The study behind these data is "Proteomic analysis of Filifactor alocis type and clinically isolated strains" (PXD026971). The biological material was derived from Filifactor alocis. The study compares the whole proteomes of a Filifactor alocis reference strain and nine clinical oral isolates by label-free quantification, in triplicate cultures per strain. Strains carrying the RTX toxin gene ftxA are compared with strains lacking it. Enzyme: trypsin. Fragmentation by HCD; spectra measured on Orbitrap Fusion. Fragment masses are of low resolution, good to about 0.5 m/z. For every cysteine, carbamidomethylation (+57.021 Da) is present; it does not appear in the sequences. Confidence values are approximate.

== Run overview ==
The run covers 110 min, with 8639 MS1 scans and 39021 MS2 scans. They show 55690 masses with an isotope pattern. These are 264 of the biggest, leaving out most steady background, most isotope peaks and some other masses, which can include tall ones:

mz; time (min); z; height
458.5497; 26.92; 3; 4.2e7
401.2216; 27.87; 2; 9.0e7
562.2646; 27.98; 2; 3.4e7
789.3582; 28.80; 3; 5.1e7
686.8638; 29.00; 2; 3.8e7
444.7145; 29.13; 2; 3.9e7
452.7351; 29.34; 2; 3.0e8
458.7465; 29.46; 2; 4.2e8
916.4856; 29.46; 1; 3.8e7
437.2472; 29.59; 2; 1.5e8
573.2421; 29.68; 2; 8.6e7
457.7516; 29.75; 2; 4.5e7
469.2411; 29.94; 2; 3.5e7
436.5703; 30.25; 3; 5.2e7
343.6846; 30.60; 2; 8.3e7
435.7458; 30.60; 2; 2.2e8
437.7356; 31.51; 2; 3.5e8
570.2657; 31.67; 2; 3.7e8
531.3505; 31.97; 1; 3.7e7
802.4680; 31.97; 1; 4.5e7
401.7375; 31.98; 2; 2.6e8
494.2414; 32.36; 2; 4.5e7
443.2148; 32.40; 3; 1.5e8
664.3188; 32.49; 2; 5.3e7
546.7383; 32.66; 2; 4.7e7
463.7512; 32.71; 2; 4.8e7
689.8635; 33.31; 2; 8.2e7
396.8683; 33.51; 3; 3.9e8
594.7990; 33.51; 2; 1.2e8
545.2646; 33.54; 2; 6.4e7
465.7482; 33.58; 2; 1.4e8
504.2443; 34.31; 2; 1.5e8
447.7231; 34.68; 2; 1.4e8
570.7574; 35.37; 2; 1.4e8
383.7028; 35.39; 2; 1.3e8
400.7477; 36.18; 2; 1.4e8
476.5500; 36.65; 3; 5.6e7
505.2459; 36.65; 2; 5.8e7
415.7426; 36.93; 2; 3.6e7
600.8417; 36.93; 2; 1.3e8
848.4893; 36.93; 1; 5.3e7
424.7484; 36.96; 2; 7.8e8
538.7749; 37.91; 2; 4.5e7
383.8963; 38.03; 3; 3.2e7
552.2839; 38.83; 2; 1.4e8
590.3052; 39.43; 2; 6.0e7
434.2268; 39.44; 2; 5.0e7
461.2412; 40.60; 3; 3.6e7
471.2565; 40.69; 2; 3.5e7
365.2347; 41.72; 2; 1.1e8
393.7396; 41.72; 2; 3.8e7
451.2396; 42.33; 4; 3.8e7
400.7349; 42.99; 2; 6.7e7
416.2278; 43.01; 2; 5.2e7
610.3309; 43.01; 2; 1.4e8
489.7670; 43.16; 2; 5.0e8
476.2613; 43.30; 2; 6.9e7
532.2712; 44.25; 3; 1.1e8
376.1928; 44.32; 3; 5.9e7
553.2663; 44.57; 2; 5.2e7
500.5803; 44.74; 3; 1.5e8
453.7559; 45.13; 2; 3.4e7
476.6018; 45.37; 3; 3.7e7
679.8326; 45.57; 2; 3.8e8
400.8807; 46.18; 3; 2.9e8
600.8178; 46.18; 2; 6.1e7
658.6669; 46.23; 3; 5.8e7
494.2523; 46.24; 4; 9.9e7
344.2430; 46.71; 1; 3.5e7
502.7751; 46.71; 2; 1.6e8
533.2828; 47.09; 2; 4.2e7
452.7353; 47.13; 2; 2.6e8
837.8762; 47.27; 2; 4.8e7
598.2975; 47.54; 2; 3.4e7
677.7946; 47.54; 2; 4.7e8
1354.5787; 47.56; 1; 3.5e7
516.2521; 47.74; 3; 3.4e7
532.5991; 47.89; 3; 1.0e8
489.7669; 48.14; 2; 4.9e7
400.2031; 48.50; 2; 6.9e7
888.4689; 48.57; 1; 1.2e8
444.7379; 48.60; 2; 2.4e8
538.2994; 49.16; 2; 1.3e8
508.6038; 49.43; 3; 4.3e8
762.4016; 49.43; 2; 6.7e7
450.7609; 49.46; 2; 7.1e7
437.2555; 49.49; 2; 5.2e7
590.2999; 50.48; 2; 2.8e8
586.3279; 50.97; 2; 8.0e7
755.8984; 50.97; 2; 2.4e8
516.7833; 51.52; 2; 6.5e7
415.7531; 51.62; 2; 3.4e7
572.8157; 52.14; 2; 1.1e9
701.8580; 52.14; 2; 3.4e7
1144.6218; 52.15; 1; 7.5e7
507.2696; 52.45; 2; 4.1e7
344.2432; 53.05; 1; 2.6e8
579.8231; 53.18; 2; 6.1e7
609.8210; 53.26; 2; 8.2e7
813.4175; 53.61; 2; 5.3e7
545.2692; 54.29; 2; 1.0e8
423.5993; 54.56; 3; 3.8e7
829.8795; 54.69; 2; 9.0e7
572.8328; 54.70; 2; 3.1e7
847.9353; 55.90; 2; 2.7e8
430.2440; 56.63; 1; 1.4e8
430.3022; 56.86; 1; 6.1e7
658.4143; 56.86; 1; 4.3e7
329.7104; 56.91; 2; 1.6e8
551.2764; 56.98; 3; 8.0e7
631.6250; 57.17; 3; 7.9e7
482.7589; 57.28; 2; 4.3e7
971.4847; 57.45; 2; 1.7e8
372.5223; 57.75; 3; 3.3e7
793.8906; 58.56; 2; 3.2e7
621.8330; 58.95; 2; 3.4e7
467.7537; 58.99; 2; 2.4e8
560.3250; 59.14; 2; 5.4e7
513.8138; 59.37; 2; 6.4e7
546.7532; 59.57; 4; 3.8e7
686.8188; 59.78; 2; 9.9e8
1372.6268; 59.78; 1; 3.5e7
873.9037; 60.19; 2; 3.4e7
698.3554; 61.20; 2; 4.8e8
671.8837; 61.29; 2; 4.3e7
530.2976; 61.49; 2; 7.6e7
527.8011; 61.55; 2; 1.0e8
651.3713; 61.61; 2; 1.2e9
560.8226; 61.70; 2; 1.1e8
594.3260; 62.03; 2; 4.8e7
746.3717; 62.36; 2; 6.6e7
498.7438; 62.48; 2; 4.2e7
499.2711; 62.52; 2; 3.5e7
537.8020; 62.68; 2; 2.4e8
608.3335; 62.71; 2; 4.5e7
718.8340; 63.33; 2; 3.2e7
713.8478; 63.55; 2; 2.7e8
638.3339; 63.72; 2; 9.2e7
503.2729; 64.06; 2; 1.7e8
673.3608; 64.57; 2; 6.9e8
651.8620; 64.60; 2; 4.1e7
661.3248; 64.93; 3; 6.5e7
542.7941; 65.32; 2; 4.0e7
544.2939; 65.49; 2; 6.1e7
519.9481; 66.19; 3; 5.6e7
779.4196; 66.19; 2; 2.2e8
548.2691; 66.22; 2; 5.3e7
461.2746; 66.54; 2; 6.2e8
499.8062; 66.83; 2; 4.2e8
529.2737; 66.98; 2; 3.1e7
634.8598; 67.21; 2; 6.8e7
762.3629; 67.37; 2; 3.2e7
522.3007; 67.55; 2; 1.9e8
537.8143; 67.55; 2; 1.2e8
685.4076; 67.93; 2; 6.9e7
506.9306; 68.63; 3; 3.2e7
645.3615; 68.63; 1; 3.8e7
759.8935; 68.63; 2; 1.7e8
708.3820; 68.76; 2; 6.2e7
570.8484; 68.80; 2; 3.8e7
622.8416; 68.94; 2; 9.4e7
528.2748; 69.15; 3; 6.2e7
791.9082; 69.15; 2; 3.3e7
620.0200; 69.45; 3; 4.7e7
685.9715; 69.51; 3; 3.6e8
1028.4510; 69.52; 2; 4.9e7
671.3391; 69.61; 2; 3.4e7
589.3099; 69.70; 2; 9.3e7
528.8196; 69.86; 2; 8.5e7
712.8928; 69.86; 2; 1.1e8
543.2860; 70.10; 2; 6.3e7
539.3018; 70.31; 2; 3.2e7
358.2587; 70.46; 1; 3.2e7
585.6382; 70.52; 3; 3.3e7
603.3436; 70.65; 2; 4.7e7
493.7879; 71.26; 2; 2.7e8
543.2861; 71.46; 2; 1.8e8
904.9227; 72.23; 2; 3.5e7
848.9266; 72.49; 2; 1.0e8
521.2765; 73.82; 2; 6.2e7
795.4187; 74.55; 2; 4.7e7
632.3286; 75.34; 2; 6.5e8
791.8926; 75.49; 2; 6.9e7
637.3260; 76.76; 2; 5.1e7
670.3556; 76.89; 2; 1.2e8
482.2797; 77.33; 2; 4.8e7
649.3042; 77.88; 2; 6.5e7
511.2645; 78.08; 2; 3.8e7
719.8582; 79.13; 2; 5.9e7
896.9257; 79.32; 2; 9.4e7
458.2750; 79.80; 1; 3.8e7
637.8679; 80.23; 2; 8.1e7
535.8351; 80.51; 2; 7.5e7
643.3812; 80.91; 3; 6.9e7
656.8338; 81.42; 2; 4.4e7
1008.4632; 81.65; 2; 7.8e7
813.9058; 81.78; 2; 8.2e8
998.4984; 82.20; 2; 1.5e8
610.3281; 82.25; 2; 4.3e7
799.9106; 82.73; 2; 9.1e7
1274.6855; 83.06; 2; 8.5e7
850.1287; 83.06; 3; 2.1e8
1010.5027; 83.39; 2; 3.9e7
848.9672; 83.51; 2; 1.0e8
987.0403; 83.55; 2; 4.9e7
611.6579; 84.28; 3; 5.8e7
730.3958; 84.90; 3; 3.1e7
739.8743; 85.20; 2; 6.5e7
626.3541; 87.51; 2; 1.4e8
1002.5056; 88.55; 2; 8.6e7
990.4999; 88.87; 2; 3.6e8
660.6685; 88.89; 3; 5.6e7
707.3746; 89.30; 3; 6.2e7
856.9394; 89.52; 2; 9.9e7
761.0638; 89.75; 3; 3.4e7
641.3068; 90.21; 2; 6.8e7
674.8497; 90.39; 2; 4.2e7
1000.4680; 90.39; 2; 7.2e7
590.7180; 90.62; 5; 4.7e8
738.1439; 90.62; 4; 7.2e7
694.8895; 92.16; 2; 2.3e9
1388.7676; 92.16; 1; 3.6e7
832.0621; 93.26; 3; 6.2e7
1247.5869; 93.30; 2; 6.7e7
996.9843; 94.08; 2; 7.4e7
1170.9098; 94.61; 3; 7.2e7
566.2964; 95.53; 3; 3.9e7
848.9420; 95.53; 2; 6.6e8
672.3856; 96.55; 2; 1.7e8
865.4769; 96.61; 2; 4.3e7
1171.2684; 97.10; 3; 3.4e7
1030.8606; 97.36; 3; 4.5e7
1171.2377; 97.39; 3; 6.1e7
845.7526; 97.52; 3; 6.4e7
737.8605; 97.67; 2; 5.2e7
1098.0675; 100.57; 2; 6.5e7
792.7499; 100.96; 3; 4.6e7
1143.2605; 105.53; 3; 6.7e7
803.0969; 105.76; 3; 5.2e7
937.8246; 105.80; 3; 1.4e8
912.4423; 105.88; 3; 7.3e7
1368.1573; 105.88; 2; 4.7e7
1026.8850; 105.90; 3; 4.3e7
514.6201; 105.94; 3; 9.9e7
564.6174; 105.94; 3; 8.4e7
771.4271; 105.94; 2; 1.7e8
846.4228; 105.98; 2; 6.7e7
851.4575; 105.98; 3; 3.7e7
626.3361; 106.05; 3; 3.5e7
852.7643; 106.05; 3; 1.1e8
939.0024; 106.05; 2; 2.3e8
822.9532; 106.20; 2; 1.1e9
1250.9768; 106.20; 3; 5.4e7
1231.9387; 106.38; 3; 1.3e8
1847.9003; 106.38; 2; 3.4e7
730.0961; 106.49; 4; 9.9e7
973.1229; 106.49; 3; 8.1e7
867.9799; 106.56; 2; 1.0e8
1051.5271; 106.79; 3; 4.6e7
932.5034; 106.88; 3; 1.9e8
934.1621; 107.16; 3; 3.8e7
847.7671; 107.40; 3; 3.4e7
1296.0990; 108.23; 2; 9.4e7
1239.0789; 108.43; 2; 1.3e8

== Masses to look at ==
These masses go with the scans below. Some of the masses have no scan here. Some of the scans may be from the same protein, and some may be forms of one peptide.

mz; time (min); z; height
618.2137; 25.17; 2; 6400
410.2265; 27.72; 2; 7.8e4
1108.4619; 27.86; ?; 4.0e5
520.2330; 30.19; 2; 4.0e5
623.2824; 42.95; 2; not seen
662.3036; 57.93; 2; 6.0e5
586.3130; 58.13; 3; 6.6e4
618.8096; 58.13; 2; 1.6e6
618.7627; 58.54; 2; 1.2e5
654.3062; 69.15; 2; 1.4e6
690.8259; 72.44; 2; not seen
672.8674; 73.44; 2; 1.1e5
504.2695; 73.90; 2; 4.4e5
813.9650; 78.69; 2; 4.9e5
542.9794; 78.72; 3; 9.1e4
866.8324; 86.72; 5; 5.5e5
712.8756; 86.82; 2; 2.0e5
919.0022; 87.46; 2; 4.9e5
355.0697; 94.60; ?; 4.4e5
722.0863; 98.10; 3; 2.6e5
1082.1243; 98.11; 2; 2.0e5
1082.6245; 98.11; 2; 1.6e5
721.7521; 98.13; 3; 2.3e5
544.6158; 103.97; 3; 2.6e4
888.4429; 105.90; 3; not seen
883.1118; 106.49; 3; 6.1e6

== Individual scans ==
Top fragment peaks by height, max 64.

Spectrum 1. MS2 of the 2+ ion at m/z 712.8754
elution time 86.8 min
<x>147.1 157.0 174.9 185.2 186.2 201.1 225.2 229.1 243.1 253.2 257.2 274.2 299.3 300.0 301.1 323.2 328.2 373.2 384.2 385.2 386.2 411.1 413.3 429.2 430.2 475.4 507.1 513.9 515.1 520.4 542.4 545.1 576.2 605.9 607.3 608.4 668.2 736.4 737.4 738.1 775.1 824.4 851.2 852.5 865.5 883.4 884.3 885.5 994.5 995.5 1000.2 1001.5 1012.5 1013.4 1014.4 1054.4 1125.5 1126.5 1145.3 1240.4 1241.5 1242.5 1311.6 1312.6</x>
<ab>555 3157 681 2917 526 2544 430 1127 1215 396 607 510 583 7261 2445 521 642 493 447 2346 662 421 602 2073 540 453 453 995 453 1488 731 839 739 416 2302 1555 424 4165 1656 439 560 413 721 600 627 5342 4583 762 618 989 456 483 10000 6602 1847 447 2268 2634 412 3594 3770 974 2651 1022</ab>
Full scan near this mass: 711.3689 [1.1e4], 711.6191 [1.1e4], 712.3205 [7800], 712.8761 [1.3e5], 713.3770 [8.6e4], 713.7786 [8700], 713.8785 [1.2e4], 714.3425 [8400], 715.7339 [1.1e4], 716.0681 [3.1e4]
Potential peptides:
1. IADIEFESFVVR (very strong, 99%)
Fragment matches:
174.9  y1
274.2  y2
373.2  y3
520.4  y4
607.3  y5
736.4  y6
883.4  y7
1012.5  y8
1125.5  y9
1240.4  y10
1311.6  y11
185.2  b2
300.0  b3
413.3  b4
257.2  y2-NH3
865.5  y7-H2O
994.5  y8-H2O
995.5  y8-NH3
157.0  a2
385.2  a4
737.4  y6 13C
1013.4  y8 13C
1312.6  y11 13C

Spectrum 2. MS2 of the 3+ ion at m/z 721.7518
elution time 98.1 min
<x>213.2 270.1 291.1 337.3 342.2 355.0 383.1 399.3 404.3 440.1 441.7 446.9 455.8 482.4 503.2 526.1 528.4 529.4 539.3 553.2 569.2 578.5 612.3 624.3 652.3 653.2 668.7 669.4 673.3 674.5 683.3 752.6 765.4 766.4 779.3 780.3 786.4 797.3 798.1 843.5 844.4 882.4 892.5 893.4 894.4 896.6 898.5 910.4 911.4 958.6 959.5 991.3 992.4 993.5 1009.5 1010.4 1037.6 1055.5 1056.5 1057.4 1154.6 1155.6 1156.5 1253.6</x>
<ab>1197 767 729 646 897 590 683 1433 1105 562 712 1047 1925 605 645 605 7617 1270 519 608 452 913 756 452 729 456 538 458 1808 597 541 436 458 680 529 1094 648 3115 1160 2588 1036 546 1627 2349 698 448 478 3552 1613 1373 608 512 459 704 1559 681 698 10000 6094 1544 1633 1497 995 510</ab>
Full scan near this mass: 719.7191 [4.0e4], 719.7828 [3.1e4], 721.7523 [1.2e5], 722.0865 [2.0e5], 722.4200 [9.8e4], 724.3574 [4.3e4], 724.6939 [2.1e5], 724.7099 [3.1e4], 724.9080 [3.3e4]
Potential peptides:
1. QIIEQANLVVPDGIGLVIGSK (very strong, 99%)
Fragment matches:
291.1  y3
404.3  y4
503.2  y5
673.3  y7
786.4  y8
843.5  y9
958.6  y10
1055.5  y11
528.4  y11++
1154.6  y12
1253.6  y13
612.3  b5
683.3  b6
342.2  b6++
797.3  b7
399.3  b7++
910.4  b8
455.8  b8++
1009.5  b9
779.3  b7-H2O
780.3  b7-NH3
892.5  b8-H2O
893.4  b8-NH3
765.4  b15-H2O++
882.4  a8
674.5  y7 13C
844.4  y9 13C
894.4  b8-NH3 13C
911.4  b8 13C
959.5  y10 13C
1010.4  b9 13C
1056.5  y11 13C
1155.6  y12 13C

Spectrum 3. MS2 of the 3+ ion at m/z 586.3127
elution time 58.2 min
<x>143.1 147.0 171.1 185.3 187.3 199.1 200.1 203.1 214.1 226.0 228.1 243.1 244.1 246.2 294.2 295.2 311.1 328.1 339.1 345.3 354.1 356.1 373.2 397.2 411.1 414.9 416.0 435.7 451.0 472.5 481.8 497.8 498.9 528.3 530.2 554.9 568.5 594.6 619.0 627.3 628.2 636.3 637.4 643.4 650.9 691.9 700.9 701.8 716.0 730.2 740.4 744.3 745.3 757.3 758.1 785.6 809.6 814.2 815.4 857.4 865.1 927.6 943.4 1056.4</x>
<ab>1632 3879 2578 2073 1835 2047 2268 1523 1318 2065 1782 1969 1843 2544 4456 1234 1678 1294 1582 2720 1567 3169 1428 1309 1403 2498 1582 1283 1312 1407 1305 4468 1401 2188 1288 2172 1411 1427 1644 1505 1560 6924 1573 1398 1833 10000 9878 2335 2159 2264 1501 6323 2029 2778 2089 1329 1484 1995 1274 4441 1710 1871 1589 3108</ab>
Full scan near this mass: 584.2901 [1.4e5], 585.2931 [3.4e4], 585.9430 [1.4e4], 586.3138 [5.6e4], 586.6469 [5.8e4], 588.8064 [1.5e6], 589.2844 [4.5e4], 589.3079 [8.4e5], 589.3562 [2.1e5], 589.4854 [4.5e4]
Potential peptides:
1. ENIEYNHLTGQIVVK (very strong, 99%)
Fragment matches:
147.0  y1
246.2  y2
345.3  y3
294.2  y5++
643.4  y6
744.3  y7
857.4  y8
497.8  y9++
554.9  y10++
636.3  y11++
700.9  y12++
757.3  y13++
451.0  b7++
228.1  y2-H2O
691.9  y12-H2O++
226.0  b2-H2O
339.1  b3-H2O

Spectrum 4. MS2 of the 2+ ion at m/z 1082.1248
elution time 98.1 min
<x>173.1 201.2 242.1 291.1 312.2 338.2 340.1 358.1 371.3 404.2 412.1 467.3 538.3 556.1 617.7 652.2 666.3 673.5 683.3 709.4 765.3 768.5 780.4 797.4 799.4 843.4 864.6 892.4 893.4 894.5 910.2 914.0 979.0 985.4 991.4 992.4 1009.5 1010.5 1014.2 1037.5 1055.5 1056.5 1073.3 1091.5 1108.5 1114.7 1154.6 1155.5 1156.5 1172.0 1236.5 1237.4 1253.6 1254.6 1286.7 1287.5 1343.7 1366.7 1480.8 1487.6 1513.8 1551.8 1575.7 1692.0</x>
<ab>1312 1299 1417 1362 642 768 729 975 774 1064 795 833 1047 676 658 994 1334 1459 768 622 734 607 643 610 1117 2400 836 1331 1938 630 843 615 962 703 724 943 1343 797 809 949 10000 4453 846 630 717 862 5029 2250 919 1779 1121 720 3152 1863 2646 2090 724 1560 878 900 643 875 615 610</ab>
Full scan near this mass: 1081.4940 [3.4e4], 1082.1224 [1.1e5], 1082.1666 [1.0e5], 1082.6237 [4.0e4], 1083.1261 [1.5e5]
The same neutral mass as scan 2, at another charge and at about the same time. Shared peaks include scan 2's b9, y3, y4, y7, y9, y11, y12 and y13.
Potential peptides:
1. QIIEQANLVVPDGIGLVIGSK (very strong, 99%)
Fragment matches:
291.1  y3
404.2  y4
673.5  y7
843.4  y9
1055.5  y11
1154.6  y12
1253.6  y13
1366.7  y14
1480.8  y15
1551.8  y16
242.1  b2
683.3  b6
797.4  b7
1009.5  b9
1108.5  b10
768.5  y8-H2O
1037.5  y11-H2O
338.2  b3-NH3
467.3  b4-NH3
666.3  b6-NH3
780.4  b7-NH3
892.4  b8-H2O
893.4  b8-NH3
991.4  b9-H2O
992.4  b9-NH3
1091.5  b10-NH3
1073.3  precursor-H2O++
894.5  b8-NH3 13C
1010.5  b9 13C
1056.5  y11 13C
1155.5  y12 13C
1254.6  y13 13C

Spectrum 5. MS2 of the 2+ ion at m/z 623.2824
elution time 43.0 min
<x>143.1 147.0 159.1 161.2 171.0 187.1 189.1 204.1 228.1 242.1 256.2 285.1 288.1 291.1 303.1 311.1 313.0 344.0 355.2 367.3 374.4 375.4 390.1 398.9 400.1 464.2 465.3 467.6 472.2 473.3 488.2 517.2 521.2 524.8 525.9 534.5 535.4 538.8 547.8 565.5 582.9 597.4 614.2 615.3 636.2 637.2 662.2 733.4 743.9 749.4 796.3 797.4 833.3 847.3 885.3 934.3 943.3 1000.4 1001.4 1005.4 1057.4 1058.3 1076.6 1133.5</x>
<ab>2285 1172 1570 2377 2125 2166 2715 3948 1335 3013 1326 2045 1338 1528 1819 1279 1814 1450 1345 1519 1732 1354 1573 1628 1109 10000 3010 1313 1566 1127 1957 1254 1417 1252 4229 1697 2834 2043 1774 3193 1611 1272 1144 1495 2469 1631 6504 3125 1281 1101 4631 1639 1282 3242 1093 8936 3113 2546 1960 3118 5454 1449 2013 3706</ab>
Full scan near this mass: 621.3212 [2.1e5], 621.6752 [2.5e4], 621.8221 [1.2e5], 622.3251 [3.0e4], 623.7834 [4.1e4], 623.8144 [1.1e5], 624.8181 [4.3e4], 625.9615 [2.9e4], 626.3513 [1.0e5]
Potential peptides:
1. STGGFCATPYGK (very strong, 99%)
Fragment matches:
147.0  y1
204.1  y2
367.3  y3
464.2  y4
636.2  y6
796.3  y7
398.9  y7++
943.3  y8
472.2  y8++
1000.4  y9
1057.4  y10
189.1  b2
303.1  b4
171.0  b2-H2O
228.1  b3-H2O
285.1  b4-H2O
614.2  precursor-H2O++
465.3  y4 13C
797.4  y7 13C
1001.4  y9 13C
1058.3  y10 13C

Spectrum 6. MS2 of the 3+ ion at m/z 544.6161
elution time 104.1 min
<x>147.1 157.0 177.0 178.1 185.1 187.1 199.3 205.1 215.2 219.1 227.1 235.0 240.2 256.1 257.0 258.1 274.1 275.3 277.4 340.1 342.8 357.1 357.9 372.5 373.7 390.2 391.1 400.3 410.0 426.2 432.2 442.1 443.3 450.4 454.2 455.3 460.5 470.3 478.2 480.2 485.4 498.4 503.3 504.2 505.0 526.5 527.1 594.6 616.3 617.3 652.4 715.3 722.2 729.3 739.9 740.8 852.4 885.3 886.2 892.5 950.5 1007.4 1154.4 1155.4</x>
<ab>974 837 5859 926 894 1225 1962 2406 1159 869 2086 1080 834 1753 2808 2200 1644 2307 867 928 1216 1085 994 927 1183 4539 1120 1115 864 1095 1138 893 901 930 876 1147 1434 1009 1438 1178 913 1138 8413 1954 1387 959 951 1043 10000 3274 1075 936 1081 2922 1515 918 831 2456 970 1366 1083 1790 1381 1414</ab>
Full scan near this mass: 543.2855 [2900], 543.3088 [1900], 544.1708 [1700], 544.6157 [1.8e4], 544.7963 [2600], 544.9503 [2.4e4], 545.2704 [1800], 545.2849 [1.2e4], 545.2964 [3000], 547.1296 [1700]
Potential peptides:
1. GFSSVFDYLLLDQK (very strong, 99%)
Fragment matches:
147.1  y1
275.3  y2
390.2  y3
503.3  y4
616.3  y5
729.3  y6
892.5  y7
205.1  b2
478.2  b5
187.1  b2-H2O
274.1  b3-H2O
885.3  b8-H2O
443.3  b8-H2O++
177.0  a2
391.1  y3 13C
617.3  y5 13C
886.2  b8-H2O 13C

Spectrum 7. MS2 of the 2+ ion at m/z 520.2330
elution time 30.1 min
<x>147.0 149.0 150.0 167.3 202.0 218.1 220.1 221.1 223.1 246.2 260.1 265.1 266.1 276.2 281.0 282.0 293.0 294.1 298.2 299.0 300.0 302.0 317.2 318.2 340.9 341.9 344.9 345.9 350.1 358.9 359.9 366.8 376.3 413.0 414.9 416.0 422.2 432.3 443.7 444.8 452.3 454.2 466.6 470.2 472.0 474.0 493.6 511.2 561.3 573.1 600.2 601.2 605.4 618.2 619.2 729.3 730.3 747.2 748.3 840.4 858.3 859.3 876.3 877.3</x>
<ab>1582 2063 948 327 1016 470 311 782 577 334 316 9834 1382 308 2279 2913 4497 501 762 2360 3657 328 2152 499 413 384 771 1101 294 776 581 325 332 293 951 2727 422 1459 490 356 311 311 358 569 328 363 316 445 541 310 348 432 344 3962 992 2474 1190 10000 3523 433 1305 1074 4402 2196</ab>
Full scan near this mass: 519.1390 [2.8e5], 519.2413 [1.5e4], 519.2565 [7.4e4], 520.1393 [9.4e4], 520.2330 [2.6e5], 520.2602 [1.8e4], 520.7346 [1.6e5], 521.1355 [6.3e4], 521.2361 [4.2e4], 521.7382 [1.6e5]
Potential peptides:
1. YEEGEDGLK (very strong, 99%)
Fragment matches:
147.0  y1
260.1  y2
317.2  y3
432.3  y4
561.3  y5
618.2  y6
747.2  y7
876.3  y8
293.0  b2
422.2  b3
600.2  y6-H2O
601.2  y6-NH3
729.3  y7-H2O
858.3  y8-H2O
265.1  a2
511.2  precursor-H2O++
619.2  y6 13C
748.3  y7 13C
877.3  y8 13C

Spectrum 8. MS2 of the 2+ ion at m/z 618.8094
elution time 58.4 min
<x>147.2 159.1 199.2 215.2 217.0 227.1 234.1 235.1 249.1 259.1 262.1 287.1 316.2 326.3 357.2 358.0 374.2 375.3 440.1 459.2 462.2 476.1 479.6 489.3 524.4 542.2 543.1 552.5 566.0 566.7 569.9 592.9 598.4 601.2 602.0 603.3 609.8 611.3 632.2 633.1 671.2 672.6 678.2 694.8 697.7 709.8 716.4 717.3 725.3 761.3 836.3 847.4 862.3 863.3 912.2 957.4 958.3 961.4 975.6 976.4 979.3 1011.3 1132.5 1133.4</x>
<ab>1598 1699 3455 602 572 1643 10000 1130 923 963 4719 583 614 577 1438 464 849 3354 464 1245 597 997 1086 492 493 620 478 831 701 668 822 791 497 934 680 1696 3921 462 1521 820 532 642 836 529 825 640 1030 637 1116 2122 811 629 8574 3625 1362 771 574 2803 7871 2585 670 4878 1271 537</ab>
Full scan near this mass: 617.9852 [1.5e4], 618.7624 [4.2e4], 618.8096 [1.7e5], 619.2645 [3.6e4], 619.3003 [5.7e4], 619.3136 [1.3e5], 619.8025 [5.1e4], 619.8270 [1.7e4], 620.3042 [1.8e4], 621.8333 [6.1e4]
Potential peptides:
1. NFLTEEENIK (very strong, 99%)
Fragment matches:
147.2  y1
374.2  y3
632.2  y5
761.3  y6
862.3  y7
975.6  y8
262.1  b2
375.3  b3
476.1  b4
957.4  y8-H2O
459.2  b4-NH3
716.4  b6-H2O
234.1  a2
357.2  b3-H2O or y3-NH3
609.8  precursor-H2O++
633.1  y5 13C
958.3  y8-H2O 13C
976.4  y8 13C

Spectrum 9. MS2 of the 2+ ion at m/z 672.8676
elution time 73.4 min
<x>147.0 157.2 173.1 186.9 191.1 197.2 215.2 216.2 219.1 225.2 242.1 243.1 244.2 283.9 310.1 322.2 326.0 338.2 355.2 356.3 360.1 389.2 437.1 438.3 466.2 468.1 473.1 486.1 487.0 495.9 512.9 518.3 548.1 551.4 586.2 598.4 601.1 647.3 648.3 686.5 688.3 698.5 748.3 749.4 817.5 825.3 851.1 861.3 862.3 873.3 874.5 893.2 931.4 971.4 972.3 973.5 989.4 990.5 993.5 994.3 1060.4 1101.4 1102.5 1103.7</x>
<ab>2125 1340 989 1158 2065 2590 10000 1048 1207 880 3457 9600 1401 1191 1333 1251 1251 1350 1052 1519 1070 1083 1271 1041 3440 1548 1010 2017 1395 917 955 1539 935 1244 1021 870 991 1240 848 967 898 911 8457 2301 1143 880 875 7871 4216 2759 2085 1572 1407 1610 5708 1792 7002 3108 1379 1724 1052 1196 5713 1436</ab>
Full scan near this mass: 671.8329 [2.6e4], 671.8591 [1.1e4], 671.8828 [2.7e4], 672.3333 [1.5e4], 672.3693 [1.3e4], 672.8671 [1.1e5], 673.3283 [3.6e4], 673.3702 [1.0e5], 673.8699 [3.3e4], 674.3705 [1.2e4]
Potential peptides:
1. EIIQLTEELEK (very strong, 99%)
Fragment matches:
147.0  y1
389.2  y3
518.3  y4
647.3  y5
748.3  y6
861.3  y7
989.4  y8
1102.5  y9
243.1  b2
356.3  b3
698.5  b6
971.4  y8-H2O
338.2  b3-H2O
466.2  b4-H2O
215.2  a2
749.4  y6 13C
862.3  y7 13C
990.5  y8 13C
1103.7  y9 13C

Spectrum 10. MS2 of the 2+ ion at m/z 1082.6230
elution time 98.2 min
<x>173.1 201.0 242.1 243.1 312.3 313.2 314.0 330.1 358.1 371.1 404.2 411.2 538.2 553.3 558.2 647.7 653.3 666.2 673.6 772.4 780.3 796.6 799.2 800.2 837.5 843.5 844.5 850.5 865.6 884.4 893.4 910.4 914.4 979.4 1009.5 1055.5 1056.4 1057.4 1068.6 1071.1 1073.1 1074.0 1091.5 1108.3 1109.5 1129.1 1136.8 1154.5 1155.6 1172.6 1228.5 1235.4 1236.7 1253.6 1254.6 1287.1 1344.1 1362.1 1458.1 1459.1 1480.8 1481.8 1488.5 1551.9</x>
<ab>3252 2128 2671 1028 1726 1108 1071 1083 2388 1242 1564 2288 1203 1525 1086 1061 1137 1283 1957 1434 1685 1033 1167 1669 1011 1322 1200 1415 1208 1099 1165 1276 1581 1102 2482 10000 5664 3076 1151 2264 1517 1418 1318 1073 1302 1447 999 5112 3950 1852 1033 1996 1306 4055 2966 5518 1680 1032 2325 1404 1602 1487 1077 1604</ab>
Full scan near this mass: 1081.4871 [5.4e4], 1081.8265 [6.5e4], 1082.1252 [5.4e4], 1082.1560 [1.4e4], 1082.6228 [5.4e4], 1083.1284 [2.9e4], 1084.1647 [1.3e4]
Potential peptides:
1. QIIEQANLVVPDGIGLVIGSK with an M+1 precursor (strong, 90%)
Fragment matches:
404.2  y4
843.5  y9
1055.5  y11
1154.5  y12
1253.6  y13
1480.8  y15
1551.9  y16
242.1  b2
910.4  b8
1009.5  b9
666.2  b6-NH3
780.3  b7-NH3
893.4  b8-NH3
1091.5  b10-NH3
1073.1  precursor-H2O++
1056.4  y11 13C
1155.6  y12 13C
1254.6  y13 13C
1481.8  y15 13C

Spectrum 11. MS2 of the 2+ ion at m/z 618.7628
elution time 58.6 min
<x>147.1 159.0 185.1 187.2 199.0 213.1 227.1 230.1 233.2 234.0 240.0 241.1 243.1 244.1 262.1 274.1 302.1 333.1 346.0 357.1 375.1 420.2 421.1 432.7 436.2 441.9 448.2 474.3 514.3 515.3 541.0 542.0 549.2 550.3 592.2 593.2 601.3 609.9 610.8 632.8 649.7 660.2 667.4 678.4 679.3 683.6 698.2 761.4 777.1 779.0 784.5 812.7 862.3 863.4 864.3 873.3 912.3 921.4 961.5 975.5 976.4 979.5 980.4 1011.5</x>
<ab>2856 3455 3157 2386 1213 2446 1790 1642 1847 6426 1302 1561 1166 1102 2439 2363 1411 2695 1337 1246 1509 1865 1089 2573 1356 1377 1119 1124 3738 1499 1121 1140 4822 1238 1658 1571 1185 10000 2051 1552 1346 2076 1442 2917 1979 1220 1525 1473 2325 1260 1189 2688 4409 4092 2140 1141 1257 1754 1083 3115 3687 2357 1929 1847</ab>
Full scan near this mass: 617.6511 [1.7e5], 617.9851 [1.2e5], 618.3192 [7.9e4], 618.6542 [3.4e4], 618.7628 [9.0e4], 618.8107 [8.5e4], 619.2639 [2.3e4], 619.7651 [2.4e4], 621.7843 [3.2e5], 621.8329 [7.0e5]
Potential peptides:
1. QEDWEESWK (very strong, 98%)
Fragment matches:
147.1  y1
333.1  y2
420.2  y3
549.2  y4
678.4  y5
864.3  y6
432.7  y6++
979.5  y7
240.0  b2-H2O
241.1  b2-NH3
230.1  a2
660.2  y5-H2O or a5
609.9  precursor-H2O++
159.0  imm(W)
550.3  y4 13C

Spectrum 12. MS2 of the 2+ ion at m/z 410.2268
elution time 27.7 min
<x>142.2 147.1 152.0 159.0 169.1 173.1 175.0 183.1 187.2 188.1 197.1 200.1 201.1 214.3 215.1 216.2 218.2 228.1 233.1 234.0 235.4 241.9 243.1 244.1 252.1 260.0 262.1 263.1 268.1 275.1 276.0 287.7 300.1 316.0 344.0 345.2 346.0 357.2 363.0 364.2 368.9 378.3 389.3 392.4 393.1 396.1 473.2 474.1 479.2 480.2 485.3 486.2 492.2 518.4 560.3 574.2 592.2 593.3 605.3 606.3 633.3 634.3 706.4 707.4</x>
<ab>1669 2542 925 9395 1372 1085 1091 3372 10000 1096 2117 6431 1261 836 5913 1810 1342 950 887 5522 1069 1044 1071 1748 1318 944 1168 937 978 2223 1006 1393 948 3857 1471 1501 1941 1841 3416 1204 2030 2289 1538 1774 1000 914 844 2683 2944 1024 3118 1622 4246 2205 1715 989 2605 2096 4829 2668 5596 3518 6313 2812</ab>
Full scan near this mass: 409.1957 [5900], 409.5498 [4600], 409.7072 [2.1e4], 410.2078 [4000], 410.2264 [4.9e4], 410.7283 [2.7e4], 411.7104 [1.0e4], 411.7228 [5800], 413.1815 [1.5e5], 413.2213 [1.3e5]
Potential peptides:
1. ITIEESK (very strong, 99%)
Fragment matches:
147.1  y1
234.0  y2
363.0  y3
492.2  y4
605.3  y5
706.4  y6
215.1  b2
197.1  b2-H2O
187.2  a2
364.2  y3 13C
707.4  y6 13C

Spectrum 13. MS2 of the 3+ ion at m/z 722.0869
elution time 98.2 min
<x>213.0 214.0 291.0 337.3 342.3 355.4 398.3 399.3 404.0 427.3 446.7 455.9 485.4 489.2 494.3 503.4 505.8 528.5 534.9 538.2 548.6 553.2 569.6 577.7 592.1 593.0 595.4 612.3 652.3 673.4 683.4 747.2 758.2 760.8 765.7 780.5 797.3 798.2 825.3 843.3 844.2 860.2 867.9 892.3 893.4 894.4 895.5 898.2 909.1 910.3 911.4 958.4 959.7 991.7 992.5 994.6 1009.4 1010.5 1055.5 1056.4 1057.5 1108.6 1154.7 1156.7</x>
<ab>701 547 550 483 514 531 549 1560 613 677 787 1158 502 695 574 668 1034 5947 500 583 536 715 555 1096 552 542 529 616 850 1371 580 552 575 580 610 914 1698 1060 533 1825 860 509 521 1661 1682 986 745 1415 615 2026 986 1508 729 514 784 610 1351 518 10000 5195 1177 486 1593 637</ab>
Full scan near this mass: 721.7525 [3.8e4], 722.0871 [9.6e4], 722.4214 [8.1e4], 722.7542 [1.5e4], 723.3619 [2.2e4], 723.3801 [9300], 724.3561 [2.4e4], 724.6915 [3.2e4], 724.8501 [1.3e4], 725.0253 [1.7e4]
Potential peptides:
1. QIIEQANLVVPDGIGLVIGSK with an M+1 precursor (very strong, 99%)
Fragment matches:
291.0  y3
673.4  y7
843.3  y9
958.4  y10
1055.5  y11
528.5  y11++
1154.7  y12
577.7  y12++
612.3  b5
683.4  b6
797.3  b7
399.3  b7++
910.3  b8
1009.4  b9
1108.6  b10
893.4  b8-NH3
992.5  b9-NH3
652.3  b12-H2O++ or b12-NH3++
798.2  b7 13C
844.2  y9 13C
894.4  b8-NH3 13C
911.4  b8 13C
1010.5  b9 13C
1056.4  y11 13C

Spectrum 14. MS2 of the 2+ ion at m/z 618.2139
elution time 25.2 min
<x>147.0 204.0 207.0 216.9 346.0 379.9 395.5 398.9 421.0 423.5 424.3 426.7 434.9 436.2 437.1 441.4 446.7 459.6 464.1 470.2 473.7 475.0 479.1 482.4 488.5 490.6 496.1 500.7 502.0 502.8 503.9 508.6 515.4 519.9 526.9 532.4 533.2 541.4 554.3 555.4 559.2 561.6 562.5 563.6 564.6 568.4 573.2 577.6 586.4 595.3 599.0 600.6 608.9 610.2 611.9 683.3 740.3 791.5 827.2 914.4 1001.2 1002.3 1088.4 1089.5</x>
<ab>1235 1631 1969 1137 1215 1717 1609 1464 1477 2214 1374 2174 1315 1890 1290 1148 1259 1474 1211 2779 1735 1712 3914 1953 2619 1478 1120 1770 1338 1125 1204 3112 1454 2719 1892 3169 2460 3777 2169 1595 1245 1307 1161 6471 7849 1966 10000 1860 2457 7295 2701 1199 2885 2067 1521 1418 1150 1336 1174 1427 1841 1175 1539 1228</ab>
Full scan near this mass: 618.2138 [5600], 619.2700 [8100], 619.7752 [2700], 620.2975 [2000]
Potential peptides: unidentified

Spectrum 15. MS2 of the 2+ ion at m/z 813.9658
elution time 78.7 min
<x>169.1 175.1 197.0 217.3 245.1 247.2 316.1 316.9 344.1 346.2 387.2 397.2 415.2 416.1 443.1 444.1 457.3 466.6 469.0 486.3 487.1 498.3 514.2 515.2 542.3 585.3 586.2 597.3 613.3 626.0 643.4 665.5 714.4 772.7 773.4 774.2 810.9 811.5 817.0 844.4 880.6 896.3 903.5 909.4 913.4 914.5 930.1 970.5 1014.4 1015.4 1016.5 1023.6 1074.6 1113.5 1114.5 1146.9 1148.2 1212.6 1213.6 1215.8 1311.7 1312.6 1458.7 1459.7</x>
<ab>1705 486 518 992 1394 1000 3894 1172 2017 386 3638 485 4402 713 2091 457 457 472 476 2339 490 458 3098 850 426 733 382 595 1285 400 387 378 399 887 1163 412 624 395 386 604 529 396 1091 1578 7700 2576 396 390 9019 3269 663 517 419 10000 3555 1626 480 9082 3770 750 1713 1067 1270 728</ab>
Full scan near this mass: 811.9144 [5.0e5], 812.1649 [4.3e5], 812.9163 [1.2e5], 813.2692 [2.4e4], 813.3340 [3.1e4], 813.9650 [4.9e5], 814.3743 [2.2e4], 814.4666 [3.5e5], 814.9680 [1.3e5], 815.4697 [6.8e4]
Potential peptides:
1. APFVVVTPNSEIVVR (very strong, 99%)
Fragment matches:
175.1  y1
486.3  y4
913.4  y8
457.3  y8++
1014.4  y9
1113.5  y10
1212.6  y11
1311.7  y12
1458.7  y13
169.1  b2
316.1  b3
415.2  b4
514.2  b5
613.3  b6
714.4  b7
811.5  b8
597.3  y5-H2O
397.2  b4-H2O
387.2  a4
585.3  a6
416.1  b4 13C
487.1  y4 13C
515.2  b5 13C
914.5  y8 13C
1015.4  y9 13C
1114.5  y10 13C
1213.6  y11 13C
1312.6  y12 13C
1459.7  y13 13C

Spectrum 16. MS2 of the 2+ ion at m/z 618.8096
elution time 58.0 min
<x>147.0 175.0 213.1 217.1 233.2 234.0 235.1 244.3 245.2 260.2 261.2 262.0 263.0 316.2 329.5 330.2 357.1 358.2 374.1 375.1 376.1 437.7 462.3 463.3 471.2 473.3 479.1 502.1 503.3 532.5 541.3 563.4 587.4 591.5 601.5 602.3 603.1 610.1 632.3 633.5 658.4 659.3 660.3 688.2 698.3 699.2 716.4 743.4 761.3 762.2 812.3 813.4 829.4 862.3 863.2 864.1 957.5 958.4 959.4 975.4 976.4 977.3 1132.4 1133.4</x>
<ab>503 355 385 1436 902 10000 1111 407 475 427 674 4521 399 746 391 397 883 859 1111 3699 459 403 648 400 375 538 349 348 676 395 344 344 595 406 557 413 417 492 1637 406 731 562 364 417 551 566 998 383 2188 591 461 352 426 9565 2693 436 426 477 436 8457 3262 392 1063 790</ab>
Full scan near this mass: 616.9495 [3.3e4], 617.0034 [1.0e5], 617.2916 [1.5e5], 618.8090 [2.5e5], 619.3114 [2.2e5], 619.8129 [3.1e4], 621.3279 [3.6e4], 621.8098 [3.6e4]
Same precursor as scan 8 and at about the same time. Recurring here: that scan's b2, b3, y1, y3, y5, y6, y7 and y8.
Potential peptides:
1. NFLTEEENIK (very strong, 99%)
Fragment matches:
147.0  y1
260.2  y2
374.1  y3
503.3  y4
632.3  y5
761.3  y6
862.3  y7
975.4  y8
262.0  b2
375.1  b3
958.4  y8-NH3
716.4  b6-H2O
234.0  a2
357.1  b3-H2O or y3-NH3
376.1  b3 13C
762.2  y6 13C
976.4  y8 13C

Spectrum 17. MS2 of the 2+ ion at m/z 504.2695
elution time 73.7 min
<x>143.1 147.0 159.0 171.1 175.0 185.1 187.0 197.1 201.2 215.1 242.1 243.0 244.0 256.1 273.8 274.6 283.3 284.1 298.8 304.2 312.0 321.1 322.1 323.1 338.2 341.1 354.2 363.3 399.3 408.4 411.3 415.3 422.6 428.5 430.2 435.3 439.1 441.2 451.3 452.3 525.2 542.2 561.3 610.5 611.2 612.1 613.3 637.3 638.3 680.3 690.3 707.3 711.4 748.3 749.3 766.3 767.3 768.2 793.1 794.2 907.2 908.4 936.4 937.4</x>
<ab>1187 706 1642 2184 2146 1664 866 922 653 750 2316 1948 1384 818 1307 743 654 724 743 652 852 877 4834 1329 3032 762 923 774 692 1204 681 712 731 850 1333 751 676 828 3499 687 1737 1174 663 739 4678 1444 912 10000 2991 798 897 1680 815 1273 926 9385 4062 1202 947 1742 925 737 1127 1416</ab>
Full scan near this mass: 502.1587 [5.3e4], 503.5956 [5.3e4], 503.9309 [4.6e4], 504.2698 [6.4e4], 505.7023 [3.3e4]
Potential peptides:
1. AGLEWLYR (very strong, 98%)
Fragment matches:
175.0  y1
338.2  y2
451.3  y3
637.3  y4
766.3  y5
936.4  y7
242.1  b3
321.1  y2-NH3
748.3  y5-H2O
159.0  imm(W)
452.3  y3 13C
638.3  y4 13C
767.3  y5 13C

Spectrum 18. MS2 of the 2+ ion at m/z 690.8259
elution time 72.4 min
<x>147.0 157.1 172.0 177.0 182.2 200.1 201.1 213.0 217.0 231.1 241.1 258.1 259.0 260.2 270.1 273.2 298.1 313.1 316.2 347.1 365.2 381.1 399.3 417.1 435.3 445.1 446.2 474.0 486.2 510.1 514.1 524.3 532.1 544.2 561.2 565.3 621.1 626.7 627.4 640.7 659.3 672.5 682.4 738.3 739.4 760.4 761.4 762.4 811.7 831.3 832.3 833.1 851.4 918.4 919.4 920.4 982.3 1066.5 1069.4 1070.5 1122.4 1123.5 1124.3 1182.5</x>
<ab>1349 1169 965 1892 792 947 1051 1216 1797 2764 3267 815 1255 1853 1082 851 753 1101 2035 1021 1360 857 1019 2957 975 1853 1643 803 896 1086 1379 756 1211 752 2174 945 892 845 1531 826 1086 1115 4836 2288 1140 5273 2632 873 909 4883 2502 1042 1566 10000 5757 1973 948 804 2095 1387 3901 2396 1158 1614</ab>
Potential peptides:
1. EEGFSAAQDWIK (very strong, 99%)
Fragment matches:
147.0  y1
260.2  y2
561.2  y4
760.4  y6
831.3  y7
918.4  y8
1122.4  y10
259.0  b2
316.2  b3
621.1  b6
544.2  y4-NH3
524.3  y9-H2O++
241.1  b2-H2O
298.1  b3-H2O
445.1  b4-H2O
532.1  b5-H2O
231.1  a2
761.4  y6 13C
832.3  y7 13C
919.4  y8 13C
1123.5  y10 13C

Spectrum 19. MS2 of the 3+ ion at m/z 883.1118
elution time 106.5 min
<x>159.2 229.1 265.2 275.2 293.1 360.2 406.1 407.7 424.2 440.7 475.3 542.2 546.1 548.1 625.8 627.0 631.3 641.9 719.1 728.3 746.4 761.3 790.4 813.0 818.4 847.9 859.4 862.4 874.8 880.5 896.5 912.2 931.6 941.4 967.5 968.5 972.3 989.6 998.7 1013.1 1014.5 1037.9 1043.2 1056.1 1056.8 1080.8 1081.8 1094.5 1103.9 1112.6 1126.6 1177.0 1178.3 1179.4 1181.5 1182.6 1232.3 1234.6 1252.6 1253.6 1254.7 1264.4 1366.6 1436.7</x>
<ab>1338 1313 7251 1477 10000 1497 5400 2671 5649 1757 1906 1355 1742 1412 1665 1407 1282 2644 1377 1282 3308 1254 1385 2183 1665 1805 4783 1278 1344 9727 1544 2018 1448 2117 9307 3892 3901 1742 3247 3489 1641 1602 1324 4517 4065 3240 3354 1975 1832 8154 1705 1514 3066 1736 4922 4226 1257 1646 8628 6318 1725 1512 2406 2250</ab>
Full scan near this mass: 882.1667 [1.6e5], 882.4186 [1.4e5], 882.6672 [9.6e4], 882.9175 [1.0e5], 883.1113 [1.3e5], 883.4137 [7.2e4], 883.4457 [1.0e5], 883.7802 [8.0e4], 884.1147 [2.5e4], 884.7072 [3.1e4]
Potential peptides:
1. EYMLDDSVEEALATLSPVLHSSIK (very strong, 99%)
Fragment matches:
880.5  y8
440.7  y8++
967.5  y9
1080.8  y10
1181.5  y11
1252.6  y12
1436.7  y14
719.1  y14++
847.9  y16++
941.4  y18++
998.7  y19++
1056.1  y20++
1112.6  y21++
1178.3  y22++
293.1  b2
424.2  b3
641.9  b11++
862.4  y8-H2O
989.6  y19-H2O++
275.2  b2-H2O
406.1  b3-H2O
1264.4  b11-H2O
265.2  a2
968.5  y9 13C
1182.6  y11 13C
1253.6  y12 13C

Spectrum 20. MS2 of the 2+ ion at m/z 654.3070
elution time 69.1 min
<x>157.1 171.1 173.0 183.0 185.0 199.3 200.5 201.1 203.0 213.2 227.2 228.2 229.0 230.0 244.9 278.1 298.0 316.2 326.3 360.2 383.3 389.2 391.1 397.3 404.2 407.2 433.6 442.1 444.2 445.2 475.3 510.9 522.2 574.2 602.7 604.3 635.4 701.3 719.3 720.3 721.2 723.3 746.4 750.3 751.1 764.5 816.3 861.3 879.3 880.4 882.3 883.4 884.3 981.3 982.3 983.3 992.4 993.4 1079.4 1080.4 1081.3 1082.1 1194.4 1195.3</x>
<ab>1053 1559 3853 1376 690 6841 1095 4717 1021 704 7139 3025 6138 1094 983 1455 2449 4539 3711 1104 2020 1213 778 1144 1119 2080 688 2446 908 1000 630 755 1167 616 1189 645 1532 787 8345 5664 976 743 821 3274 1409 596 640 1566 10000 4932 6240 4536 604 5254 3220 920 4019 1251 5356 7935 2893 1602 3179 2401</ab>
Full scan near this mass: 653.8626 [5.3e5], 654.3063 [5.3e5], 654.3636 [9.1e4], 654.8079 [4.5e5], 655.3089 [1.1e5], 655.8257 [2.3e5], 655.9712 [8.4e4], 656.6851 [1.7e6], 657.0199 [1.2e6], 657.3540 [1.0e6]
Potential peptides:
1. LDSIEDLDEMK (very strong, 99%)
Fragment matches:
278.1  y2
407.2  y3
522.2  y4
635.4  y5
750.3  y6
879.3  y7
992.4  y8
1079.4  y9
1194.4  y10
229.0  b2
316.2  b3
861.3  y7-H2O
298.0  b3-H2O
201.1  a2
880.4  y7 13C
993.4  y8 13C
1195.3  y10 13C

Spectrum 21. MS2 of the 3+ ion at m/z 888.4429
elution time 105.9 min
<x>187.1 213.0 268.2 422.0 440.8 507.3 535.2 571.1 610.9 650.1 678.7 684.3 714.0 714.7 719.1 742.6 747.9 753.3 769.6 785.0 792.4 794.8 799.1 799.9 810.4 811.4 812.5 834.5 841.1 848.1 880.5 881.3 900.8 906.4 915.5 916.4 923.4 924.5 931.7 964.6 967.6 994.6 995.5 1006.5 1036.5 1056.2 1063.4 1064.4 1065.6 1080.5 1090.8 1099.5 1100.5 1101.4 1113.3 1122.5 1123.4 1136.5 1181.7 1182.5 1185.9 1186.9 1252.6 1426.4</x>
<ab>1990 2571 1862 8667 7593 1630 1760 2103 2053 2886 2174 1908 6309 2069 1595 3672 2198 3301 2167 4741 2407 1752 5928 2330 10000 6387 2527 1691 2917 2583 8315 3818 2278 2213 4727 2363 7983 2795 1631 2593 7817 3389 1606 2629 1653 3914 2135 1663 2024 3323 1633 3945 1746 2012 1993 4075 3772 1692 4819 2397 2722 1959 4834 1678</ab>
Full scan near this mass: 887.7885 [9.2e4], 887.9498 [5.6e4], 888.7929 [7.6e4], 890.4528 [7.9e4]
Against scan 19, this peptide measures about 15.99 Da heavier. Recurring here: that scan's y8++, y9, y10, y11, y12, y14++, y16++ and y20++. Moved by the same mass, divided by the ion's charge: that scan's y22++ to 1185.9.
Potential peptides:
1. EYM[Oxidation]LDDSVEEALATLSPVLHSSIK (strong, 90%)
Fragment matches:
571.1  y5
684.3  y6
880.5  y8
440.8  y8++
967.6  y9
1080.5  y10
1181.7  y11
1252.6  y12
719.1  y14++
848.1  y16++
1056.2  y20++
1185.9  y22++
792.4  b14++
422.0  b3-H2O
535.2  b4-H2O
650.1  b5-H2O or b11++
881.3  y8 13C
1182.5  y11 13C

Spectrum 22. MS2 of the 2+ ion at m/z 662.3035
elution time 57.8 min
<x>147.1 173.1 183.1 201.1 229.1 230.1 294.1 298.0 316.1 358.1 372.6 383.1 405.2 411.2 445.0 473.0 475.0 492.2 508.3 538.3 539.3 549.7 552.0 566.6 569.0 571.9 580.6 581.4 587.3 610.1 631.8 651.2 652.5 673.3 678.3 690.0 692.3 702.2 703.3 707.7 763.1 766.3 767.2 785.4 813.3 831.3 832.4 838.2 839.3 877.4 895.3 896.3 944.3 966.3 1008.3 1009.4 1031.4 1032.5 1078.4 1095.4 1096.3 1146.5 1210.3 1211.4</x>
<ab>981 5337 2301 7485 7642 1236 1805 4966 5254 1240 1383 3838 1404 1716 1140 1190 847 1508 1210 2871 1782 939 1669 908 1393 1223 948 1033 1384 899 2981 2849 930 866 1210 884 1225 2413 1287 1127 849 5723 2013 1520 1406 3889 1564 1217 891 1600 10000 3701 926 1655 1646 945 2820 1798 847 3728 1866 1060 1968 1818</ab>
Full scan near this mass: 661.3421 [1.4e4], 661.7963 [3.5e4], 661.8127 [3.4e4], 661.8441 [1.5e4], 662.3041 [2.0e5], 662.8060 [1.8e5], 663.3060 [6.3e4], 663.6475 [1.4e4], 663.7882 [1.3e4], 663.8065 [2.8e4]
Against scan 20, this peptide measures about 15.99 Da heavier. Shared peaks include scan 20's b2 and b3. Shifted by that mass: scan 20's y2 to 294.1, y4 to 538.3, y5 to 651.2, y6 to 766.3, y7 to 895.3.
Potential peptides:
1. LDSIEDLDEM[Oxidation]K (very strong, 99%)
Fragment matches:
147.1  y1
294.1  y2
538.3  y4
651.2  y5
766.3  y6
895.3  y7
1008.3  y8
1095.4  y9
1210.3  y10
229.1  b2
316.1  b3
673.3  b6
1078.4  y9-NH3
298.0  b3-H2O
411.2  b4-H2O
201.1  a2
767.2  y6 13C
896.3  y7 13C
1009.4  y8 13C
1096.3  y9 13C
1211.4  y10 13C

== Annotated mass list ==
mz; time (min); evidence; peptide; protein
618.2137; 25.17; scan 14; unlabelled; -
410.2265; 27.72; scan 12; ITIEESK; pepF
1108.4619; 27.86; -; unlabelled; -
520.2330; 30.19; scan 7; YEEGEDGLK; DUF1292 domain-containing protein (D6GQZ1)
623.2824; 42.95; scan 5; STGGFCATPYGK; pepF
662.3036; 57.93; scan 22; LDSIEDLDEM[Oxidation]K; DUF1292 domain-containing protein (D6GQZ1)
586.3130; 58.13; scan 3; ENIEYNHLTGQIVVK; prmA
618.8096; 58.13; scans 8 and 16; NFLTEEENIK; DUF1292 domain-containing protein (D6GQZ1)
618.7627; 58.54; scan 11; QEDWEESWK; prmA
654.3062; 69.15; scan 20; LDSIEDLDEMK; DUF1292 domain-containing protein (D6GQZ1)
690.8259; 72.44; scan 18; EEGFSAAQDWIK; pepF
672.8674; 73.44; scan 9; EIIQLTEELEK; pepF
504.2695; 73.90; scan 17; AGLEWLYR; N-acetylglucosaminyldiphosphoundecaprenol N-acetyl-beta-D-mannosaminyltransferase (D6GQU8)
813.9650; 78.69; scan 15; APFVVVTPNSEIVVR; N-acetylglucosaminyldiphosphoundecaprenol N-acetyl-beta-D-mannosaminyltransferase (D6GQU8)
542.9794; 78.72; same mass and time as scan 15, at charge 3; APFVVVTPNSEIVVR; N-acetylglucosaminyldiphosphoundecaprenol N-acetyl-beta-D-mannosaminyltransferase (D6GQU8)
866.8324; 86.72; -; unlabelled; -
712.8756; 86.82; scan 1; IADIEFESFVVR; pepF
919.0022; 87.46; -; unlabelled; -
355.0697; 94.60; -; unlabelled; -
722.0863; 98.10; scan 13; QIIEQANLVVPDGIGLVIGSK with an M+1 precursor; N-acetylglucosaminyldiphosphoundecaprenol N-acetyl-beta-D-mannosaminyltransferase (D6GQU8)
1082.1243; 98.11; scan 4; QIIEQANLVVPDGIGLVIGSK; N-acetylglucosaminyldiphosphoundecaprenol N-acetyl-beta-D-mannosaminyltransferase (D6GQU8)
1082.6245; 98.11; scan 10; QIIEQANLVVPDGIGLVIGSK with an M+1 precursor; N-acetylglucosaminyldiphosphoundecaprenol N-acetyl-beta-D-mannosaminyltransferase (D6GQU8)
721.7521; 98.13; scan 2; QIIEQANLVVPDGIGLVIGSK; N-acetylglucosaminyldiphosphoundecaprenol N-acetyl-beta-D-mannosaminyltransferase (D6GQU8)
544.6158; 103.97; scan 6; GFSSVFDYLLLDQK; pepF
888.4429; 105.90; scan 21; EYM[Oxidation]LDDSVEEALATLSPVLHSSIK; pepF
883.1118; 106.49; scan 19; EYMLDDSVEEALATLSPVLHSSIK; pepF

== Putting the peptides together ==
- Scans 1, 5, 6, 9, 12, 18, 19 and 21: 7 peptides of Oligopeptidase F (pepF, D6GSG9). These scans cover residues 146-169, 176-187, 248-261, 315-321, 357-368, 542-553 and 593-603 of its 604 residues.
- Scans 2, 4, 10, 13, 15 and 17: 3 peptides of N-acetylglucosaminyldiphosphoundecaprenol N-acetyl-beta-D-mannosaminyltransferase (HMPREF0389_01073, D6GQU8). These scans cover residues 28-42, 51-71 and 212-219 of its 246 residues.
- Scans 3 and 11: 2 peptides of Ribosomal protein L11 methyltransferase (prmA, D6GS04). These scans cover residues 108-116 and 216-230 of its 313 residues.
- Scans 7, 8, 16, 20 and 22: 3 peptides of DUF1292 domain-containing protein (HMPREF0389_01119, D6GQZ1). These scans cover residues 6-15 and 57-76 of its 110 residues.